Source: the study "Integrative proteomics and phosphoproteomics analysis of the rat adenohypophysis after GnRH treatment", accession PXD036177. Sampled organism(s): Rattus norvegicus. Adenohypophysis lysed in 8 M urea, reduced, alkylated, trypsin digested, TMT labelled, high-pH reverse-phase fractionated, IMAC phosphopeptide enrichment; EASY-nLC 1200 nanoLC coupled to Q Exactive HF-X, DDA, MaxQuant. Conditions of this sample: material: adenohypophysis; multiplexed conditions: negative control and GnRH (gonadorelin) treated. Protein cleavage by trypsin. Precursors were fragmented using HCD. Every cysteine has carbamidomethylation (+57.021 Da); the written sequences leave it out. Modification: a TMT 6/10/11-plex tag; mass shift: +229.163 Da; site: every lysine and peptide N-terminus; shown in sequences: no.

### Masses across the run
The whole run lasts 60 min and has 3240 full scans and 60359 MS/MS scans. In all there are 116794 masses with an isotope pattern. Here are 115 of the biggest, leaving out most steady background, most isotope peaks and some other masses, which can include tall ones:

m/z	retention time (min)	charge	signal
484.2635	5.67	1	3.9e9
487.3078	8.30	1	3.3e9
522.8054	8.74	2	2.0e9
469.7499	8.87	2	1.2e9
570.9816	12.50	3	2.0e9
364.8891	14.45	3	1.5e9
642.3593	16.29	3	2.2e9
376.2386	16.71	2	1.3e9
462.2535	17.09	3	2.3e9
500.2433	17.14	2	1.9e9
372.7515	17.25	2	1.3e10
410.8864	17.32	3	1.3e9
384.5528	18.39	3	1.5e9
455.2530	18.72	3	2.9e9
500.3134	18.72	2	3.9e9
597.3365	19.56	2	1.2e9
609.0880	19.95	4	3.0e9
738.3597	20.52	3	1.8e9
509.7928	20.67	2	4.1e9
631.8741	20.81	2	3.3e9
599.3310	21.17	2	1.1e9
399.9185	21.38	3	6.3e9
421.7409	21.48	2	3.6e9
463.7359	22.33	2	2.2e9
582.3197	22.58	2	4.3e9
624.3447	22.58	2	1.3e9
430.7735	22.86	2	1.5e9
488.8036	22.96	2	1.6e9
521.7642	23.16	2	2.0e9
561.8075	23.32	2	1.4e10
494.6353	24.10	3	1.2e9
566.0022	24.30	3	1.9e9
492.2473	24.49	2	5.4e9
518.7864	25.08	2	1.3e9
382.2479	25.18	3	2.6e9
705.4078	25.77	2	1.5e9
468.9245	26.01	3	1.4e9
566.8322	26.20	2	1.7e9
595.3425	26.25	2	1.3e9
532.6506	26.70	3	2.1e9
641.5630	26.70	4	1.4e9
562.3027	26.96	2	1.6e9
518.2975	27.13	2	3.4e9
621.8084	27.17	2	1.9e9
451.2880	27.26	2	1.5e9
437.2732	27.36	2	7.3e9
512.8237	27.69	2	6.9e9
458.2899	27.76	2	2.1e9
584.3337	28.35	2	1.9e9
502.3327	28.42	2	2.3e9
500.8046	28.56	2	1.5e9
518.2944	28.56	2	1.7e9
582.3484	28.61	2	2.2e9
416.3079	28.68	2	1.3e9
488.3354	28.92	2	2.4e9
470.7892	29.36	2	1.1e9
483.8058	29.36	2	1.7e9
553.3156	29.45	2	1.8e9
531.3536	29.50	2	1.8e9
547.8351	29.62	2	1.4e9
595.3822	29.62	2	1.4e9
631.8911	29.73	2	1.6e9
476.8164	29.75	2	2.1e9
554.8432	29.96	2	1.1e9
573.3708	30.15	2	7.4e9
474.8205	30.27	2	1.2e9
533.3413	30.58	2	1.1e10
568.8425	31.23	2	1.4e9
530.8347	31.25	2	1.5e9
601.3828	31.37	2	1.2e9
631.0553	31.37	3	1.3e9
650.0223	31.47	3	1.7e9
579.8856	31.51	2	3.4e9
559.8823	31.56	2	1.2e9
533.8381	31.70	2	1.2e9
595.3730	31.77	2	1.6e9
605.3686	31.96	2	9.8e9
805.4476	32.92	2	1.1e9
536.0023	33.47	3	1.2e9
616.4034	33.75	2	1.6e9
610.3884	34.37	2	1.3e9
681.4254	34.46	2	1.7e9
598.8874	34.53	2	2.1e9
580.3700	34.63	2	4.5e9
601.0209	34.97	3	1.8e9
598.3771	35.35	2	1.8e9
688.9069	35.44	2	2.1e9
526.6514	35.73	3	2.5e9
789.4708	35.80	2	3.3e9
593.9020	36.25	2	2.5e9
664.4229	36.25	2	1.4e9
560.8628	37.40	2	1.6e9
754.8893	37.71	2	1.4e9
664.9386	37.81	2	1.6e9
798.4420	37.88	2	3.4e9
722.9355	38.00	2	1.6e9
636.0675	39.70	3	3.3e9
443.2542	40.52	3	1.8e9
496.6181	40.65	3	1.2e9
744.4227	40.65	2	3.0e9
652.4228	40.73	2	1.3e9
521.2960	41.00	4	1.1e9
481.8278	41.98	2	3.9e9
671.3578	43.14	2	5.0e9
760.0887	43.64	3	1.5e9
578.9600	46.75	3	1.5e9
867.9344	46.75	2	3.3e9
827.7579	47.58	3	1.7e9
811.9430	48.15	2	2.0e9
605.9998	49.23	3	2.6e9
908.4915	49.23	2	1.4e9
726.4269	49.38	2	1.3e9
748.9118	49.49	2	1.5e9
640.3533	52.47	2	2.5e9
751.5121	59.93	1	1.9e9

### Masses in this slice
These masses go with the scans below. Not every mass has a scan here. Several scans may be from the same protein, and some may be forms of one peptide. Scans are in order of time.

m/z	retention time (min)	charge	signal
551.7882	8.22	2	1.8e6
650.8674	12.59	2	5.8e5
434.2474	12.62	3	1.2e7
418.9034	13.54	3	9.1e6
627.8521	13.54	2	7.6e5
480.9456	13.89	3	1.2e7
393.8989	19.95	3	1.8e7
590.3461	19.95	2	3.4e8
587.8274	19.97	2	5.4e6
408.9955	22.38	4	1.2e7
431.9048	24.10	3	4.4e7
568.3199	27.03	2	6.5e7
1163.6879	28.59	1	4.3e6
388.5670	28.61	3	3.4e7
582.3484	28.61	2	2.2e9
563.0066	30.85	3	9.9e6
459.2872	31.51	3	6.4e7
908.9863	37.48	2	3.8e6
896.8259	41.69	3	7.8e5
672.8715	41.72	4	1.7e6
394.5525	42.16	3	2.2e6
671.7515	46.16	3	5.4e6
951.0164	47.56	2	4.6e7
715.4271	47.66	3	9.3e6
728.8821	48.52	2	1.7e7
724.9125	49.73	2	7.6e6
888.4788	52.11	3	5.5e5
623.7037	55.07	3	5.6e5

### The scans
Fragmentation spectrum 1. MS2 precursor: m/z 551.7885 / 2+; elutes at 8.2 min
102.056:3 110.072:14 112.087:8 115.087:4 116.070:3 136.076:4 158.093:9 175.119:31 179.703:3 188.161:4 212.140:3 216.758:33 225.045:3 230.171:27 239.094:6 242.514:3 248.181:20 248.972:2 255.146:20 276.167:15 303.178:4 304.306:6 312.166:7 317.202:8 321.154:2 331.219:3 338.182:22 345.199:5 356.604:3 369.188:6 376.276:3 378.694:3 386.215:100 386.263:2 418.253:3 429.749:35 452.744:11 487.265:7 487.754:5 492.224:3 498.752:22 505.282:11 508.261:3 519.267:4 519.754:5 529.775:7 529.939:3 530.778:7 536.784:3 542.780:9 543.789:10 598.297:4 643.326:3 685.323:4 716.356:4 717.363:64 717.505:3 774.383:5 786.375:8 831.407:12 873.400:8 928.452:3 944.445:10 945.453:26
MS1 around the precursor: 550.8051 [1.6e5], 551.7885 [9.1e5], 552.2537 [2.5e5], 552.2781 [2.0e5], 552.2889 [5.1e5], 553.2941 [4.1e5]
Candidates:
#1 STSPDGGPR 99%
From: GRB10 interacting GYF protein 1 (Gigyf1, A0ABK0LD97)
Annotation:
mz,ion
112.09,Imm-R-NH3
158.09,y1-NH3
175.12,y1
230.17,tag ion
255.15,y2-NH3
312.17,y3-NH3
317.20,b1
369.19,y4-NH3
386.22,y4
418.25,b2
505.28,b3
542.78,parent-H2O^2+
598.30,y6
685.32,y7
717.36,b5
774.38,b6
786.38,y8
831.41,b7
928.45,b8

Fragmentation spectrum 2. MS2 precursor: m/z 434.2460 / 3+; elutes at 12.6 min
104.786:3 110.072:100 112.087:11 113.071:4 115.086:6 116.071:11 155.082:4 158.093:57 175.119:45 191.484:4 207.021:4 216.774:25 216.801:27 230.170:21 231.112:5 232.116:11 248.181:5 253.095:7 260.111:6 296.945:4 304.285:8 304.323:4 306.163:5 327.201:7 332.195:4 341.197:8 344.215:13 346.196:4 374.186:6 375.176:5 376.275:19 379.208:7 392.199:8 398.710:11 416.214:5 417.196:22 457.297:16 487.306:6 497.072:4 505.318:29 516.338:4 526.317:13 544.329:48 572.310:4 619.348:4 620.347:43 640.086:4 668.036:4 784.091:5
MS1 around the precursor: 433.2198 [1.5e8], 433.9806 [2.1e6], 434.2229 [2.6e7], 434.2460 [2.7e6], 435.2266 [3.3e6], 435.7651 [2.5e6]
Candidates:
#1 NLSHDEK 99%
From: Transcription factor A, mitochondrial (Tfam, Q91ZW1)
Annotation:
mz,ion
110.07,Imm-H
230.17,tag ion
253.10,int(HD)
332.20,b4-H2O^2+
341.20,b4^2+
344.22,b1
376.28,y1
379.21,y4^2+
398.71,b5^2+
457.30,b2
487.31,y2-H2O
505.32,y2
516.34,a3
526.32,b3-H2O
544.33,b3
620.35,y3

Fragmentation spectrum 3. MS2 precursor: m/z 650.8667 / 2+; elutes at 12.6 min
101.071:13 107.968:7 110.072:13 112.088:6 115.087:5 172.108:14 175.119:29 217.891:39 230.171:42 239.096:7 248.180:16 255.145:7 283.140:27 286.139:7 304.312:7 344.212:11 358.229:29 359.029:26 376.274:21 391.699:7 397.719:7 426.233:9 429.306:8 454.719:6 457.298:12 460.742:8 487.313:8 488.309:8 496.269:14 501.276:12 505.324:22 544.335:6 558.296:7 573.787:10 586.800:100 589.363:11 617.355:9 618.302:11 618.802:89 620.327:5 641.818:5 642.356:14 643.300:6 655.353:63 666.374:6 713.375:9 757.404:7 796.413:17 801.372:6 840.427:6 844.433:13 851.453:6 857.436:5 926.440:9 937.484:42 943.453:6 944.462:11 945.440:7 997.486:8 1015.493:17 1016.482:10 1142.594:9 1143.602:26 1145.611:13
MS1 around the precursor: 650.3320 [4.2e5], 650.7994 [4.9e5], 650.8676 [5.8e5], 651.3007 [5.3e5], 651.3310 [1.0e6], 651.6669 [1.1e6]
The same neutral mass as scan 2, at another charge and at about the same time. The peaks in common include that scan's b1, b2, b3, y1 and y2.
Candidates:
#1 NLSHDEK 95%
From: Transcription factor A, mitochondrial (Tfam, Q91ZW1)
Annotation:
mz,ion
110.07,Imm-H
230.17,tag ion
344.21,b1
376.27,y1
429.31,a2
454.72,b6-NH3^2+
457.30,b2
487.31,y2-H2O
505.32,y2
544.34,b3
642.36,parent-NH3^2+
757.40,y4
796.41,b5
844.43,y5

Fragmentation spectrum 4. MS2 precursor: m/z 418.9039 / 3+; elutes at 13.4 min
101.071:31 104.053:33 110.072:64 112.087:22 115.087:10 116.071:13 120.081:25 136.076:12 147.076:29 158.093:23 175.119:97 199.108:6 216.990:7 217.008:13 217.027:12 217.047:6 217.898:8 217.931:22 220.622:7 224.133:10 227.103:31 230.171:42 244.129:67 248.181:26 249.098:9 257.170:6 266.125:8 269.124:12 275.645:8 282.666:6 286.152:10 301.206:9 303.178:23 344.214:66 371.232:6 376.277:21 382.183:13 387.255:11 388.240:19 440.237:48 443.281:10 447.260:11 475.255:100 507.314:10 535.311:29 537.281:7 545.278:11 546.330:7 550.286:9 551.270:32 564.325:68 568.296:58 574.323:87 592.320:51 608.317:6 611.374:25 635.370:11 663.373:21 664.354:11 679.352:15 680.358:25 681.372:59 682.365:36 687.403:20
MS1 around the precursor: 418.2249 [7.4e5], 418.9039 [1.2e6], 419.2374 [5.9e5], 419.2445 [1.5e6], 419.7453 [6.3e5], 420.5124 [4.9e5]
Candidates:
#1 NMVIQHQR 99%
From: Coiled-coil domain containing 149 (Ccdc149, F1LVF5)
Annotation:
mz,ion
101.07,Imm-Q
104.05,Imm-M
110.07,Imm-H
112.09,Imm-R-NH3
158.09,y1-NH3
175.12,y1
220.62,y3^2+
230.17,tag ion
266.13,int(QH)
286.15,y2-NH3
303.18,y2
344.21,b1
440.24,y3
447.26,a2
475.26,b2
546.33,a3
550.29,y4-H2O
551.27,y4-NH3
568.30,y4
574.32,b3
664.35,y5-NH3
687.40,b4

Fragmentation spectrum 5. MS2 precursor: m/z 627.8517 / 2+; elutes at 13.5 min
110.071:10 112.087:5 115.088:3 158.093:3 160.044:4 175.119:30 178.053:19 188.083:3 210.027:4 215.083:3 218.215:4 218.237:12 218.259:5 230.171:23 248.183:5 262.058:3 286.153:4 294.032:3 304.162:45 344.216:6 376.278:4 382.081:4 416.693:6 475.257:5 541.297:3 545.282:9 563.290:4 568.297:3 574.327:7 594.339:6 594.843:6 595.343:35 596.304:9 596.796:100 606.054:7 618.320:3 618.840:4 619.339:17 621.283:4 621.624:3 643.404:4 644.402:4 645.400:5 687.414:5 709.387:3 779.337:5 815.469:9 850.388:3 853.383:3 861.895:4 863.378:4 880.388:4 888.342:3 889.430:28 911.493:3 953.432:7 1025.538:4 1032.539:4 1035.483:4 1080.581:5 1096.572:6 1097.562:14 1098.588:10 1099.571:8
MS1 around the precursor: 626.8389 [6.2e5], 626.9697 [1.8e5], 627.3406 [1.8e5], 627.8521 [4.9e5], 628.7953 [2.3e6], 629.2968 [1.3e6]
The same neutral mass as scan 4, at another charge and at about the same time. Recurring here: that scan's b1, b2, b3, b4, y1 and y4.
Candidates:
#1 NMVIQHQR 98%
From: Coiled-coil domain containing 149 (Ccdc149, F1LVF5)
Annotation:
mz,ion
110.07,Imm-H
112.09,Imm-R-NH3
158.09,y1-NH3
175.12,y1
230.17,tag ion
286.15,y2-NH3
344.22,b1
475.26,b2
568.30,y4
574.33,b3
618.84,parent-H2O^2+
619.34,parent-NH3^2+
687.41,b4
815.47,b5
911.49,y7
1080.58,b7

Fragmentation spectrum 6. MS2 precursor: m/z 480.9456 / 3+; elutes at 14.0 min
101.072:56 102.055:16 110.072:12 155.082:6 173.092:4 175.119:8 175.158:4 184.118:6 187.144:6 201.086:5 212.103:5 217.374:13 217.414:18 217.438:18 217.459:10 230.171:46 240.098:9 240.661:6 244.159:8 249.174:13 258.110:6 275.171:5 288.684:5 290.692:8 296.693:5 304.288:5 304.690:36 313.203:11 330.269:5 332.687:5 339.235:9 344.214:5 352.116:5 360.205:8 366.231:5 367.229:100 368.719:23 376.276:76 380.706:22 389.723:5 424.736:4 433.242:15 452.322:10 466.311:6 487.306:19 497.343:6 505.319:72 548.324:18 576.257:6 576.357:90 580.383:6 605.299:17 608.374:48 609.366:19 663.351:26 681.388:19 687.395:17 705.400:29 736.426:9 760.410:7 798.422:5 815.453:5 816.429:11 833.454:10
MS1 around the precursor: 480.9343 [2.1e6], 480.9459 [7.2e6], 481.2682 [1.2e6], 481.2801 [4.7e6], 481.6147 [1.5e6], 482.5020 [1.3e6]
Candidates:
#1 HLQQEAEK 99%
From: GRB10 interacting GYF protein 1 (Gigyf1, A0ABK0LD97)
Annotation:
mz,ion
101.07,Imm-Q
102.06,Imm-E
110.07,Imm-H
173.09,int(EA-CO)
184.12,b1^2+
201.09,int(EA)
230.17,tag ion
240.10,int(QE-H2O)
240.66,b2^2+
244.16,y2-H2O^2+
258.11,int(QE)
288.68,y3^2+
304.69,b3^2+
339.24,a1
360.21,b4-NH3^2+
367.23,b1
368.72,b4^2+
376.28,y1
433.24,b5^2+
452.32,a2
487.31,y2-H2O
505.32,y2
576.36,y3
580.38,a3
608.37,b3
687.40,y4-H2O
705.40,y4
736.43,b4
815.45,y5-H2O
816.43,y5-NH3
833.45,y5

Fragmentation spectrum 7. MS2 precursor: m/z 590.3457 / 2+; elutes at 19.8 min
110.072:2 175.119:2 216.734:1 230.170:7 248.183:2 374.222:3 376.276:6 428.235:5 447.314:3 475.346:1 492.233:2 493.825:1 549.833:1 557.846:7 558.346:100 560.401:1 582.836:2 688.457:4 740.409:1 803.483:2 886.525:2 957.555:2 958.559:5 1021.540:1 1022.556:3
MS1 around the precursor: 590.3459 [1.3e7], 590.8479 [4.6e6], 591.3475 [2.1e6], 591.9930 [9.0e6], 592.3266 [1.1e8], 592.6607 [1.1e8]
Candidates:
#1 M[+15.9949]DGALAK 90%
From: RCG60691 (rCG_60691, A6JJM0)
Annotation:
mz,ion
230.17,tag ion
376.28,y1
428.24,b2-CH4SO
447.31,y2
492.23,b2
558.35,parent-CH4SO^2+
560.40,y3
688.46,y5
803.48,y6

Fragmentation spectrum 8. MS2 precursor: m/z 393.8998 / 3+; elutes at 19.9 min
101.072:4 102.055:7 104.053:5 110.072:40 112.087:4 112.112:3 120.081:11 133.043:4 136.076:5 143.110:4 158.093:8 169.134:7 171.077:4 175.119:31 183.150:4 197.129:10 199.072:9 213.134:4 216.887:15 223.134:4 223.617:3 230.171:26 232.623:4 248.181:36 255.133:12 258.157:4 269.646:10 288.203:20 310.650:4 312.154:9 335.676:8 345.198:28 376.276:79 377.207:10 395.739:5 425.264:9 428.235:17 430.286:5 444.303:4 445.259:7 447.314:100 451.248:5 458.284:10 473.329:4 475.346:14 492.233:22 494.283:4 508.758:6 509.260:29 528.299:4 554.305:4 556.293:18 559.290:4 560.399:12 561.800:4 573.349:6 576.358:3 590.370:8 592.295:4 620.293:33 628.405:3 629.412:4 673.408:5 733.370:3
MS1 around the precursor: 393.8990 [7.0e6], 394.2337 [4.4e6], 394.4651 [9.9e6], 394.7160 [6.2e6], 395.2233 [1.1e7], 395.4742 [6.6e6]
Same neutral mass as scan 7, in a different charge state and at about the same time. The peaks in common include that scan's b2, y1, y2 and y3.
Candidates:
#1 M[+15.9949]DGALAK 99%
From: RCG60691 (rCG_60691, A6JJM0)
Annotation:
mz,ion
104.05,Imm-M
230.17,tag ion
376.28,y1
377.21,b1
428.24,b2-CH4SO
430.29,y2-NH3
447.31,y2
492.23,b2
556.29,b4-CH4SO
560.40,y3
592.30,a4
620.29,b4
733.37,b5

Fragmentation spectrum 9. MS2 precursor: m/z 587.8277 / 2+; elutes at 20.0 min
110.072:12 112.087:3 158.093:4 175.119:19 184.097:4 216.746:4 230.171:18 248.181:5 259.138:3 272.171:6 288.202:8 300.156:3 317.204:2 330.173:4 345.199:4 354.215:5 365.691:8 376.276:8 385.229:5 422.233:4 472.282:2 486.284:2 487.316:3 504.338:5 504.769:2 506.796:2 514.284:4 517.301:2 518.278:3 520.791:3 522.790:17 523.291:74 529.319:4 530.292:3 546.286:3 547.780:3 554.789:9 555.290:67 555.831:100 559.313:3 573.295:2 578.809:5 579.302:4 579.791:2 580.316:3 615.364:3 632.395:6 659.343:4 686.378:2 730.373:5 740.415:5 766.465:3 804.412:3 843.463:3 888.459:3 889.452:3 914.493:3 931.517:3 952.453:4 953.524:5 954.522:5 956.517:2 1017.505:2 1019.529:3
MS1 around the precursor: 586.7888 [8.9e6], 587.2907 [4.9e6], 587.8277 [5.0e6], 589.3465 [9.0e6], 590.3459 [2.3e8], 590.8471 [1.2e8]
Candidates:
#1 DALM[+15.9949]QPVR 45%
From: Vacuolar protein sorting 4 homolog B (Vps4b, A0ABK0L781), if the peptide is right
Annotation:
mz,ion
112.09,Imm-R-NH3
158.09,y1-NH3
175.12,y1
230.17,tag ion
317.20,a1
345.20,b1
354.22,y3-NH3
529.32,b3
555.83,parent-CH4SO^2+
579.30,parent-NH3^2+
740.42,b5-CH4SO
804.41,b5

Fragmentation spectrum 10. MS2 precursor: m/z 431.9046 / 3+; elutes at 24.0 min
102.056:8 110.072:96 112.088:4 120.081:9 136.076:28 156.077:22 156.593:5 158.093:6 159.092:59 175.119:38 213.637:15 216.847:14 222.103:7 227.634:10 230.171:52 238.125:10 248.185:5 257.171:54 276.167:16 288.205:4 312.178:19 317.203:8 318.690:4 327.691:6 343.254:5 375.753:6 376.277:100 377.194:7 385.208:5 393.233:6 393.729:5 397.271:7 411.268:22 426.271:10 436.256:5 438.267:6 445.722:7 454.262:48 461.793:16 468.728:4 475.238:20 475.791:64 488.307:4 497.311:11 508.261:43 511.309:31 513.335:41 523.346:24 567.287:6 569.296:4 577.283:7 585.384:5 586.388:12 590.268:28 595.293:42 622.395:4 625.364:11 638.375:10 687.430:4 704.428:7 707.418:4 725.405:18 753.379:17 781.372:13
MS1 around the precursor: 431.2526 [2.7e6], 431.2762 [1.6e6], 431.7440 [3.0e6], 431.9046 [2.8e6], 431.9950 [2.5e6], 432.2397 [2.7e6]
Candidates: no reliable match

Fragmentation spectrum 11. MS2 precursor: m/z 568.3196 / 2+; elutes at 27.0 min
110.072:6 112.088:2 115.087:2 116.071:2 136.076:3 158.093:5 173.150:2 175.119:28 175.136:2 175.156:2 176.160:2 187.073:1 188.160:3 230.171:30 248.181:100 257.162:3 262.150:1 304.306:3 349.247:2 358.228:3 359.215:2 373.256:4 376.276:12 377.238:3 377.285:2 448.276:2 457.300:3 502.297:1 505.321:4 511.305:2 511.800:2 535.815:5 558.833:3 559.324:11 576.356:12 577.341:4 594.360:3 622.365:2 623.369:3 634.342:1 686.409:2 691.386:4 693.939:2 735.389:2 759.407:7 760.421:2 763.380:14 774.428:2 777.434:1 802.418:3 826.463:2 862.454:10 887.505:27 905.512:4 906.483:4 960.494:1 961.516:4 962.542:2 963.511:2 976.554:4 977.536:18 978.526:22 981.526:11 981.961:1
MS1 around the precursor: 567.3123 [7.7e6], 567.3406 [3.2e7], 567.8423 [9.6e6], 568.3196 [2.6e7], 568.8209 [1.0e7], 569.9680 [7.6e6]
Candidates:
#1 FAEGEVVR 99%
From: Delta(14)-sterol reductase LBR (AABR07021955.1, A0A0G2JU83)
Annotation:
mz,ion
112.09,Imm-R-NH3
158.09,y1-NH3
175.12,y1
230.17,tag ion
257.16,y2-NH3
349.25,a1
373.26,y3
377.24,b1
448.28,b2
502.30,y4
559.32,y5
634.34,b4
735.39,a5
759.41,y7
763.38,b5
862.45,b6
961.52,b7

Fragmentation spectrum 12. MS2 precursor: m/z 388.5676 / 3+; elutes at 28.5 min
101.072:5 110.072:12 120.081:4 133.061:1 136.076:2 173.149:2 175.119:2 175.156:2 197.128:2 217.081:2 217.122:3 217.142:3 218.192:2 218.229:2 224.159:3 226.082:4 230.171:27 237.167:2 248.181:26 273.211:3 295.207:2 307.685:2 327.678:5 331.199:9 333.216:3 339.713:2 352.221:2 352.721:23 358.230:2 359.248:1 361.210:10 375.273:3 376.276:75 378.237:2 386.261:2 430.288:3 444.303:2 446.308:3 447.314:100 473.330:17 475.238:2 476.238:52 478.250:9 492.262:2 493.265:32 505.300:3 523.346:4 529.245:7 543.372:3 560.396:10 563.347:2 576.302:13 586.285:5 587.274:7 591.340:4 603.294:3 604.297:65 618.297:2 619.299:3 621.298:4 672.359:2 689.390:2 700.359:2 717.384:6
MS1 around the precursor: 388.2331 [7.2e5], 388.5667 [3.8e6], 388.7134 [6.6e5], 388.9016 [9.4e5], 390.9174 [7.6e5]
Against scan 7, the neutral mass is about 16.00 Da lighter. Recurring here: that scan's y1, y2 and y3. Moved by the same mass: scan 7's b2 to 476.24.
Candidates:
#1 MDGALAK 95%
From: RCG60691 (rCG_60691, A6JJM0)
Annotation:
mz,ion
224.16,y2^2+
230.17,tag ion
333.22,a1
359.25,y1-NH3
361.21,b1
376.28,y1
430.29,y2-NH3
447.31,y2
476.24,b2
543.37,y3-NH3
560.40,y3
576.30,a4
586.29,b4-H2O
604.30,b4
689.39,a5
717.38,b5

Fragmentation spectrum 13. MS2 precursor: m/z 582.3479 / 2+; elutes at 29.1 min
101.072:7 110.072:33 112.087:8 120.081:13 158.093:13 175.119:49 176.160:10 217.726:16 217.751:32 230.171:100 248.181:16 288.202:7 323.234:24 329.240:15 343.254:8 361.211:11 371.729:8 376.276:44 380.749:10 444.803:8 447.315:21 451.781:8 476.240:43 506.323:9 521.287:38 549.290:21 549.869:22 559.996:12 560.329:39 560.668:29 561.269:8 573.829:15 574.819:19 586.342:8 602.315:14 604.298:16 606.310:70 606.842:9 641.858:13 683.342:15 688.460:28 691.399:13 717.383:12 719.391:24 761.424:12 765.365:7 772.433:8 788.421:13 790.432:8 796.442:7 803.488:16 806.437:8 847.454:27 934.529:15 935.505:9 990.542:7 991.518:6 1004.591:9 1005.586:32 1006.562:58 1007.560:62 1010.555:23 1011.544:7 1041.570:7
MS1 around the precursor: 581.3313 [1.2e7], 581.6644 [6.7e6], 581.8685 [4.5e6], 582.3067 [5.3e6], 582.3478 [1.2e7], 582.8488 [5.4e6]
The same neutral mass as scan 12, at another charge. The peaks in common include that scan's b1, b2, b4, b5, y1 and y2.
Candidates:
#1 MDGALAK 95%
From: RCG60691 (rCG_60691, A6JJM0)
Annotation:
mz,ion
230.17,tag ion
361.21,b1
376.28,y1
447.32,y2
476.24,b2
604.30,b4
688.46,y5
717.38,b5
788.42,b6
803.49,y6

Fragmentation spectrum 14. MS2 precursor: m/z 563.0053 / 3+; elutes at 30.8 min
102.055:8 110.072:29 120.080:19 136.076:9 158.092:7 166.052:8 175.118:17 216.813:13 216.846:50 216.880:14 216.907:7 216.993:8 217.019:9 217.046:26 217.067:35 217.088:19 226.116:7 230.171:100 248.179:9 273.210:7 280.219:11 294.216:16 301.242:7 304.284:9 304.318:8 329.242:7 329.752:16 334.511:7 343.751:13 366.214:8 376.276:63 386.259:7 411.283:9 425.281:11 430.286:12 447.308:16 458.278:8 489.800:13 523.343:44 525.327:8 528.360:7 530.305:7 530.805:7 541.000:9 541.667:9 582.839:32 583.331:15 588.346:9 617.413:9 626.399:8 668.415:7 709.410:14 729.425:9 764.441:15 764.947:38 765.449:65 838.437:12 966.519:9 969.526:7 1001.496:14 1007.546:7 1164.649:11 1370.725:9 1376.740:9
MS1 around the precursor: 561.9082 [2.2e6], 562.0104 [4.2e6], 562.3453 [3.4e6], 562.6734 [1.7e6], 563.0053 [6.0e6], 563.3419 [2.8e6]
Candidates:
#1 KVYEADFK 99%
From: Transcription factor A, mitochondrial (Tfam, Q91ZW1)
Annotation:
mz,ion
102.06,Imm-E
120.08,Imm-F
136.08,Imm-Y
230.17,tag ion
294.22,b1^2+
334.51,y6^3+
343.75,b2^2+
376.28,y1
425.28,b3^2+
489.80,b4^2+
523.34,y2
525.33,b5^2+
582.84,b6^2+
709.41,y4
838.44,y5
1001.50,y6
1164.65,b6

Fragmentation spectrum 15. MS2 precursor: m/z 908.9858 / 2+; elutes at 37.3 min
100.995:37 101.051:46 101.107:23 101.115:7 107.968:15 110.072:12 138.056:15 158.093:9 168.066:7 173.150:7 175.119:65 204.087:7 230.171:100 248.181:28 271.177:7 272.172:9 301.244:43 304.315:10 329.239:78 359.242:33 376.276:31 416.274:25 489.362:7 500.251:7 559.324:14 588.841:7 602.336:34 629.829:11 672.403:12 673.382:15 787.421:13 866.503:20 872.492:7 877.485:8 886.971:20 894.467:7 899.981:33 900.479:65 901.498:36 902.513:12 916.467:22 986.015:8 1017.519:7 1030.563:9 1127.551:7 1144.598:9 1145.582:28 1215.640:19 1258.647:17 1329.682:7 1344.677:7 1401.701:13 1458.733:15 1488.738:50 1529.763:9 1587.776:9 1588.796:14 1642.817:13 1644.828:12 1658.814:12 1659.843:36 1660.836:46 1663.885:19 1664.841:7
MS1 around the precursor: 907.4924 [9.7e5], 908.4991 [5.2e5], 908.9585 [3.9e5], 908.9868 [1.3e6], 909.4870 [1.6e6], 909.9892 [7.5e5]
Candidates:
#1 VSGEANETQIAEALR 99%
From: Zyg-11 family member B, cell cycle regulator (Zyg11b, F1M8P2)
Annotation:
mz,ion
158.09,y1-NH3
175.12,y1
230.17,tag ion
271.18,y2-NH3
301.24,a1
329.24,b1
359.24,y3
416.27,b2
559.32,y5
602.34,b4
672.40,y6
673.38,b5
787.42,b6
899.98,parent-H2O^2+
900.48,parent-NH3^2+
901.50,y8
916.47,b7
1017.52,b8
1030.56,y9
1127.55,b9-H2O
1144.60,y10
1145.58,b9
1215.64,y11
1258.65,b10
1329.68,b11
1344.68,y12
1401.70,y13
1458.73,b12
1488.74,y14
1529.76,b13
1642.82,b14

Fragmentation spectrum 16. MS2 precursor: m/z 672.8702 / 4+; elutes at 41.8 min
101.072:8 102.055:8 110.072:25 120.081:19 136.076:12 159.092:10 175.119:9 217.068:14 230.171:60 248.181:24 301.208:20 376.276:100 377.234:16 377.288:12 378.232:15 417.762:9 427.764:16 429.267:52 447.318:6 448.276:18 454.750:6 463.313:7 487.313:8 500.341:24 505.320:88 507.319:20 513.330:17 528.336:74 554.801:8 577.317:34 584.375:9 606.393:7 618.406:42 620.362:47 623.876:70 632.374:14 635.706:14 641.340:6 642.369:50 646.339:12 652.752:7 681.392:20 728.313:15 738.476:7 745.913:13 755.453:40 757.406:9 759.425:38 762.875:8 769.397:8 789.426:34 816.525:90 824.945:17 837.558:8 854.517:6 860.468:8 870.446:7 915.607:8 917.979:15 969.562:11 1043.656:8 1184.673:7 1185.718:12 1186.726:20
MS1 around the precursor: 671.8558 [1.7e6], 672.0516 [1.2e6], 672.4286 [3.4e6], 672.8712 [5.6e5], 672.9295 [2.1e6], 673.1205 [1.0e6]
Candidates:
#1 SPVELVDAASEDPTEEGKK 99%
From: Activating transcription factor 7 interacting protein (Atf7ip, A0A8I5ZNS2)
Annotation:
mz,ion
102.06,Imm-E
230.17,tag ion
376.28,y1
513.33,b3
623.88,y7^2+
642.37,b4
681.39,y8^2+
745.91,y9^2+
755.45,b5
789.43,y10^2+
824.95,y11^2+
854.52,b6
860.47,y12^2+
917.98,y13^2+
969.56,b7
Probable co-eluting peptide: AQVPLVMK (2+, m/z 672.43): b2 429.27, y2 507.32, b3 528.34, b5 738.48, y5 816.53, y7 1043.66

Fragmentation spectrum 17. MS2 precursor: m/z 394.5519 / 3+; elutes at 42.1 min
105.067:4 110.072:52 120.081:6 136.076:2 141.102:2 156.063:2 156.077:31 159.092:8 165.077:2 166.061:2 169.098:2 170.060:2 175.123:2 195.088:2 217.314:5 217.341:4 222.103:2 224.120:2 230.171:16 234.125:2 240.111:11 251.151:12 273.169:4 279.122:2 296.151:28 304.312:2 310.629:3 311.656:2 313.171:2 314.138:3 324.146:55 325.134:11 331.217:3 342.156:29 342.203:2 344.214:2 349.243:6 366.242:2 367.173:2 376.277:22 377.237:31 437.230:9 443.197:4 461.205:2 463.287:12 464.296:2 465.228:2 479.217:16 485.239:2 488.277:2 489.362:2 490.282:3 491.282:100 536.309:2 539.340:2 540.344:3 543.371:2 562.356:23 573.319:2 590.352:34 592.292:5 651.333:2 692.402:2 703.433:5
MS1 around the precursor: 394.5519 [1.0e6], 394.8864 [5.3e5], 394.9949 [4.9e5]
Candidates:
#1 FNVLHWH 99%
From: Beta-hexosaminidase subunit beta (Hexb, Q6AXR4)
Annotation:
mz,ion
110.07,Imm-H
120.08,Imm-F
156.08,y1
159.09,Imm-W
230.17,tag ion
240.11,y3^2+
251.15,int(LH)
324.15,y2-H2O
342.16,y2
349.24,a1
377.24,b1
437.23,int(LHW)
461.21,y3-H2O
463.29,a2
479.22,y3
491.28,b2
562.36,a3
573.32,b3-NH3
590.35,b3
703.43,b4

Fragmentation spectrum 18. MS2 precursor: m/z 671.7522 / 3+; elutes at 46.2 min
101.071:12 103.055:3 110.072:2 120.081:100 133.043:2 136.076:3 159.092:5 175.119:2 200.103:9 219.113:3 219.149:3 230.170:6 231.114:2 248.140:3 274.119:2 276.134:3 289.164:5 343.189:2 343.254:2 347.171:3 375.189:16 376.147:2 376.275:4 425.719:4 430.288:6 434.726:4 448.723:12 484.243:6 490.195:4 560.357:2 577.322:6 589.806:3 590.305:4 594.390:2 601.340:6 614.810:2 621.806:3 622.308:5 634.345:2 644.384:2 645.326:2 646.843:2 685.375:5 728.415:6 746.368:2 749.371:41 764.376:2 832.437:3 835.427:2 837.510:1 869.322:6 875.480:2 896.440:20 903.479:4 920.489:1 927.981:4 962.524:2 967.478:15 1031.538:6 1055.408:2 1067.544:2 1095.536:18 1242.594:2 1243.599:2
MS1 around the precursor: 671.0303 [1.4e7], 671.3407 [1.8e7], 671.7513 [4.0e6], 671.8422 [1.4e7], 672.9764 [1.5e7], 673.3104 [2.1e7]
Candidates:
#1 LKQETTFLAFK 85%
From: Integrator complex subunit 12 (Ints12, Q68FR3)
Annotation:
mz,ion
101.07,Imm-Q
120.08,Imm-F
230.17,tag ion
343.25,b1
376.28,y1
594.39,y3
837.51,y5-NH3

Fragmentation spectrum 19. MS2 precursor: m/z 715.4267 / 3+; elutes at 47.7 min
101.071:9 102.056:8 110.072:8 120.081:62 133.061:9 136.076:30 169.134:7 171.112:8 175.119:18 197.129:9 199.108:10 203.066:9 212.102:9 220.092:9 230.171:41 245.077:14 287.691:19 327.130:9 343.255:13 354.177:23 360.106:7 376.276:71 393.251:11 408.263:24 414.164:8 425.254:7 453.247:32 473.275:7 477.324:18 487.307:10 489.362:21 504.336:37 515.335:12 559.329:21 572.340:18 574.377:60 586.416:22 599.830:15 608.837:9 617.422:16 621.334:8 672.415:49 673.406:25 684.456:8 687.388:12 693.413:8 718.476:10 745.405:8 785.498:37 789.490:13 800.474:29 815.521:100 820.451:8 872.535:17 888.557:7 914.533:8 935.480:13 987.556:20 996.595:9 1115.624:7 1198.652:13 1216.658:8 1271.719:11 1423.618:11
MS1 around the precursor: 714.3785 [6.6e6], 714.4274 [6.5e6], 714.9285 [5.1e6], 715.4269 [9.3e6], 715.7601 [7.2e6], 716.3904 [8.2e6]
Candidates:
#1 DTILLSDQTLPTIQK 99%
From: Coiled-coil domain containing 149 (Ccdc149, F1LVF5)
Annotation:
mz,ion
101.07,Imm-Q
230.17,tag ion
376.28,y1
408.26,y5^2+
487.31,y2-NH3
504.34,y2
515.34,y7^2+
559.33,b3
617.42,y3
672.42,b4
718.48,y4
785.50,b5
815.52,y5
872.54,b6
987.56,b7
1115.62,b8
1198.65,b9-H2O
1216.66,b9
Probable co-eluting peptide: GWVTFDEDEDFPTK (3+, m/z 715.36): b2 473.28, y2 477.32, b3 572.34, y3 574.38, b6 935.48, b10 1423.62

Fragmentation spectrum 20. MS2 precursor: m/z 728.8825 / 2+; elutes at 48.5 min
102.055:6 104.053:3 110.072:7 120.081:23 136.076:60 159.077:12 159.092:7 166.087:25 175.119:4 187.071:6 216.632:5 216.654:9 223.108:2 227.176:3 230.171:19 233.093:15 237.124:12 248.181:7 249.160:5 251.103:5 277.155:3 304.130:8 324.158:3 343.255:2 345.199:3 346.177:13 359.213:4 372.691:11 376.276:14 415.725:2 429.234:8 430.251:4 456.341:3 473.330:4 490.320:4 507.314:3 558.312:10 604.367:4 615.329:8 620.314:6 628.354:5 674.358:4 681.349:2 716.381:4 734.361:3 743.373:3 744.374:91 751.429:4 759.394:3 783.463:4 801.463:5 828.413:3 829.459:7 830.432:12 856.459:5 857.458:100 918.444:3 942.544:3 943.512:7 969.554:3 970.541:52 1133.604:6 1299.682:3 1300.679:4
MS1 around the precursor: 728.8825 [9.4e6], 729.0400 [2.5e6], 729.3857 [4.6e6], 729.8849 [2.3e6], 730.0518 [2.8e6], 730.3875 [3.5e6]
Candidates:
#1 EAQGEILYSAF 99%
From: Succinate-semialdehyde dehydrogenase, mitochondrial (Aldh5a1, P51650)
Annotation:
mz,ion
102.06,Imm-E
120.08,Imm-F
136.08,Imm-Y
159.08,int(SA)
166.09,y1
187.07,int(GE)
223.11,int(YS-CO)
227.18,int(IL)
230.17,tag ion
233.09,int(YS-H2O)
237.12,y2
249.16,int(LY-CO)
251.10,int(YS)
277.16,int(LY)
324.16,y3
359.21,b1
430.25,b2
558.31,b3
615.33,b4
716.38,a5
744.37,b5
829.46,a6
857.46,b6
942.54,a7
970.54,b7
1133.60,b8

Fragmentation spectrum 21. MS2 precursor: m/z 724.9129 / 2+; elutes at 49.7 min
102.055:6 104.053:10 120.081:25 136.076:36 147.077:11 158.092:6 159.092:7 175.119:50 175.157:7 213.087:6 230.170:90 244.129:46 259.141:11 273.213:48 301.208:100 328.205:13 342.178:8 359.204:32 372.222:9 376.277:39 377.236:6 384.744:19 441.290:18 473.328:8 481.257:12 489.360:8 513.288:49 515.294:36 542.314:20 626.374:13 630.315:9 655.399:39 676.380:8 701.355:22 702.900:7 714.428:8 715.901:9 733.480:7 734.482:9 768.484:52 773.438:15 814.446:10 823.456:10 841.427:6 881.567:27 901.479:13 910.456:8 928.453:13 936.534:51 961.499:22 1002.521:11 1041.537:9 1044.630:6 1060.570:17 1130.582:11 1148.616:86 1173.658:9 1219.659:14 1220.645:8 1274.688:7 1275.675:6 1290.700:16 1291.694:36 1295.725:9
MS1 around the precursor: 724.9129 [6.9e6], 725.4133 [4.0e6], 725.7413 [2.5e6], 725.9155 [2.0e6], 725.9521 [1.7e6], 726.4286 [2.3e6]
Candidates:
#1 APDIFMGVLTR 99%
From: Protein SAAL1 (Saal1, A0A0G2JUP9)
Annotation:
mz,ion
104.05,Imm-M
120.08,Imm-F
158.09,y1-NH3
175.12,y1
213.09,int(PD)
230.17,tag ion
259.14,y2-NH3
273.21,a1
301.21,b1
372.22,y3-NH3
513.29,b3
626.37,b4
676.38,y6
715.90,parent-H2O^2+
773.44,b5
823.46,y7
936.53,y8
961.50,b7
1060.57,b8
1148.62,y10
1173.66,b9
1274.69,b10

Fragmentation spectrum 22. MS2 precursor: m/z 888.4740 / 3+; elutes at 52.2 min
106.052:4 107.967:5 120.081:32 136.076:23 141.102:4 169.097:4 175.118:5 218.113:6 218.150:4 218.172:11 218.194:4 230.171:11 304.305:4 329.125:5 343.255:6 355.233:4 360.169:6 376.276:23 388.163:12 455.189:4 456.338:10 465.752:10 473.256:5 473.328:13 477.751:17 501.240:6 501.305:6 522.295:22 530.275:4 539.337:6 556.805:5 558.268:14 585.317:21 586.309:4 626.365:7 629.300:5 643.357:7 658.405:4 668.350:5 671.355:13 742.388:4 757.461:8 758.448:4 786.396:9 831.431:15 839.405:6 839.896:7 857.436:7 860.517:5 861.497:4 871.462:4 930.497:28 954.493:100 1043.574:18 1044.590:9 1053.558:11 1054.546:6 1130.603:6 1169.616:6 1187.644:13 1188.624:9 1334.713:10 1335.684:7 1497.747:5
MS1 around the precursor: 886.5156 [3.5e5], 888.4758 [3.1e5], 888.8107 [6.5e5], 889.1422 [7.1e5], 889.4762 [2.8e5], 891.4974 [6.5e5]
Candidates:
#1 ITEEEVISGFYLVPACSYK 99%
From: Nucleotidyltransferase MB21D2 (Mb21d2, D4ACS3)
Annotation:
mz,ion
120.08,Imm-F
136.08,Imm-Y
141.10,int(PA-CO)
169.10,int(PA)
230.17,tag ion
329.13,int(PAC)
343.26,b1
376.28,y1
455.19,int(SGFY)
477.75,y6^2+
539.34,y2
626.37,y3
786.40,y4
831.43,b5
857.44,y5
930.50,b6
954.49,y6
1043.57,b7
1053.56,y7
1130.60,b8
1169.62,b9-H2O
1187.64,b9
1334.71,b10
1497.75,b11

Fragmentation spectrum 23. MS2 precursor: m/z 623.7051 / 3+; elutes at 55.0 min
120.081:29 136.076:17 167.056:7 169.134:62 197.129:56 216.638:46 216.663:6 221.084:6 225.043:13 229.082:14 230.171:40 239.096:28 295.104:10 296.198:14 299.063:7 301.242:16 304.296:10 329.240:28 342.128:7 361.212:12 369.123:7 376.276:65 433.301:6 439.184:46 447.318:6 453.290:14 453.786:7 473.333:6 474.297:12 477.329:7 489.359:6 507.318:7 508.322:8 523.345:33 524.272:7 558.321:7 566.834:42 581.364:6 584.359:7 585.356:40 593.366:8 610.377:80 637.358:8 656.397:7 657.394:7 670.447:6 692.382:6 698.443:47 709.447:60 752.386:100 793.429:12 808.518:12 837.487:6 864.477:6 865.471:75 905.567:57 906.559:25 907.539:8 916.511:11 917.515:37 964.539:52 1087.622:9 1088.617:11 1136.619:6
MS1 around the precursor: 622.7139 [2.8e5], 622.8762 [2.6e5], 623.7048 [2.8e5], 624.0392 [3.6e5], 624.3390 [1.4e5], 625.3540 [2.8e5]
Candidates:
#1 MLYDIVPVVSFK 99%
From: Nucleotidyltransferase MB21D2 (Mb21d2, D4ACS3)
Annotation:
mz,ion
120.08,Imm-F
136.08,Imm-Y
169.13,int(VP-CO)
197.13,int(VP)
230.17,tag ion
296.20,int(VPV)
361.21,b1
376.28,y1
453.29,y6^2+
474.30,b2
523.35,y2
610.38,y3
637.36,b3
709.45,y4
752.39,b4
808.52,y5
865.47,b5
905.57,y6
964.54,b6

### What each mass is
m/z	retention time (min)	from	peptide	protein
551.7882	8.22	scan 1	STSPDGGPR	Gigyf1
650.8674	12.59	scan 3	NLSHDEK	Tfam
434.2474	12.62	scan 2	NLSHDEK	Tfam
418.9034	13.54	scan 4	NMVIQHQR	Ccdc149
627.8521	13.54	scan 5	NMVIQHQR	Ccdc149
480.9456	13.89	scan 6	HLQQEAEK	Gigyf1
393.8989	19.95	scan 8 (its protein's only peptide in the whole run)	M[+15.9949]DGALAK	RCG60691 (A6JJM0) (rests on one peptide)
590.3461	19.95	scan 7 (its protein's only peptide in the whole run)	M[+15.9949]DGALAK	RCG60691 (A6JJM0) (rests on one peptide)
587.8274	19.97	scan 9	DALM[+15.9949]QPVR (only a guess)	Vps4b, if the peptide is right
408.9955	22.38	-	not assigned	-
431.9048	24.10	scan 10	not assigned	-
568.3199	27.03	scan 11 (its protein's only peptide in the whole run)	FAEGEVVR	Delta(14)-sterol reductase LBR (A0A0G2JU83) (rests on one peptide)
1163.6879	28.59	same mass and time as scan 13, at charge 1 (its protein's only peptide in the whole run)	MDGALAK	RCG60691 (A6JJM0) (rests on one peptide)
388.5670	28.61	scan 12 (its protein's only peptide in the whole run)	MDGALAK	RCG60691 (A6JJM0) (rests on one peptide)
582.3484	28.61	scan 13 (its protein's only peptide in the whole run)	MDGALAK	RCG60691 (A6JJM0) (rests on one peptide)
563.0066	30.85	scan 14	KVYEADFK	Tfam
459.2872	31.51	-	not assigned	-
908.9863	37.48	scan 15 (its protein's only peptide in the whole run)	VSGEANETQIAEALR	Zyg11b (rests on one peptide)
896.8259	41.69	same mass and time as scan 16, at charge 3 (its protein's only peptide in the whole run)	SPVELVDAASEDPTEEGKK	Atf7ip (rests on one peptide)
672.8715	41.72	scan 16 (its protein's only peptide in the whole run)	SPVELVDAASEDPTEEGKK	Atf7ip (rests on one peptide)
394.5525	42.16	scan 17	FNVLHWH	Hexb
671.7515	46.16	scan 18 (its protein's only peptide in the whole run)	LKQETTFLAFK	Ints12 (rests on one peptide)
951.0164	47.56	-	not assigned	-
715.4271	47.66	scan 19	DTILLSDQTLPTIQK	Ccdc149
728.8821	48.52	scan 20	EAQGEILYSAF	Aldh5a1
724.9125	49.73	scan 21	APDIFMGVLTR	Saal1
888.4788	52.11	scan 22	ITEEEVISGFYLVPACSYK	Mb21d2
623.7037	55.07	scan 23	MLYDIVPVVSFK	Mb21d2

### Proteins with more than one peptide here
- Scans 1 and 6: 2 peptides of GRB10 interacting GYF protein 1 (Gigyf1, A0ABK0LD97). These scans cover residues 272-280 and 472-479 of its 1088 residues.
- Scans 2, 3 and 14: 2 peptides of Transcription factor A, mitochondrial (Tfam, Q91ZW1). These scans cover residues 96-103 and 190-196 of its 244 residues.
- Scans 4, 5 and 19: 2 peptides of Coiled-coil domain containing 149 (Ccdc149, F1LVF5). These scans cover residues 306-313 and 357-371 of its 535 residues.
- Scans 22 and 23: 2 peptides of Nucleotidyltransferase MB21D2 (Mb21d2, D4ACS3). These scans cover residues 231-242 and 262-280 of its 491 residues.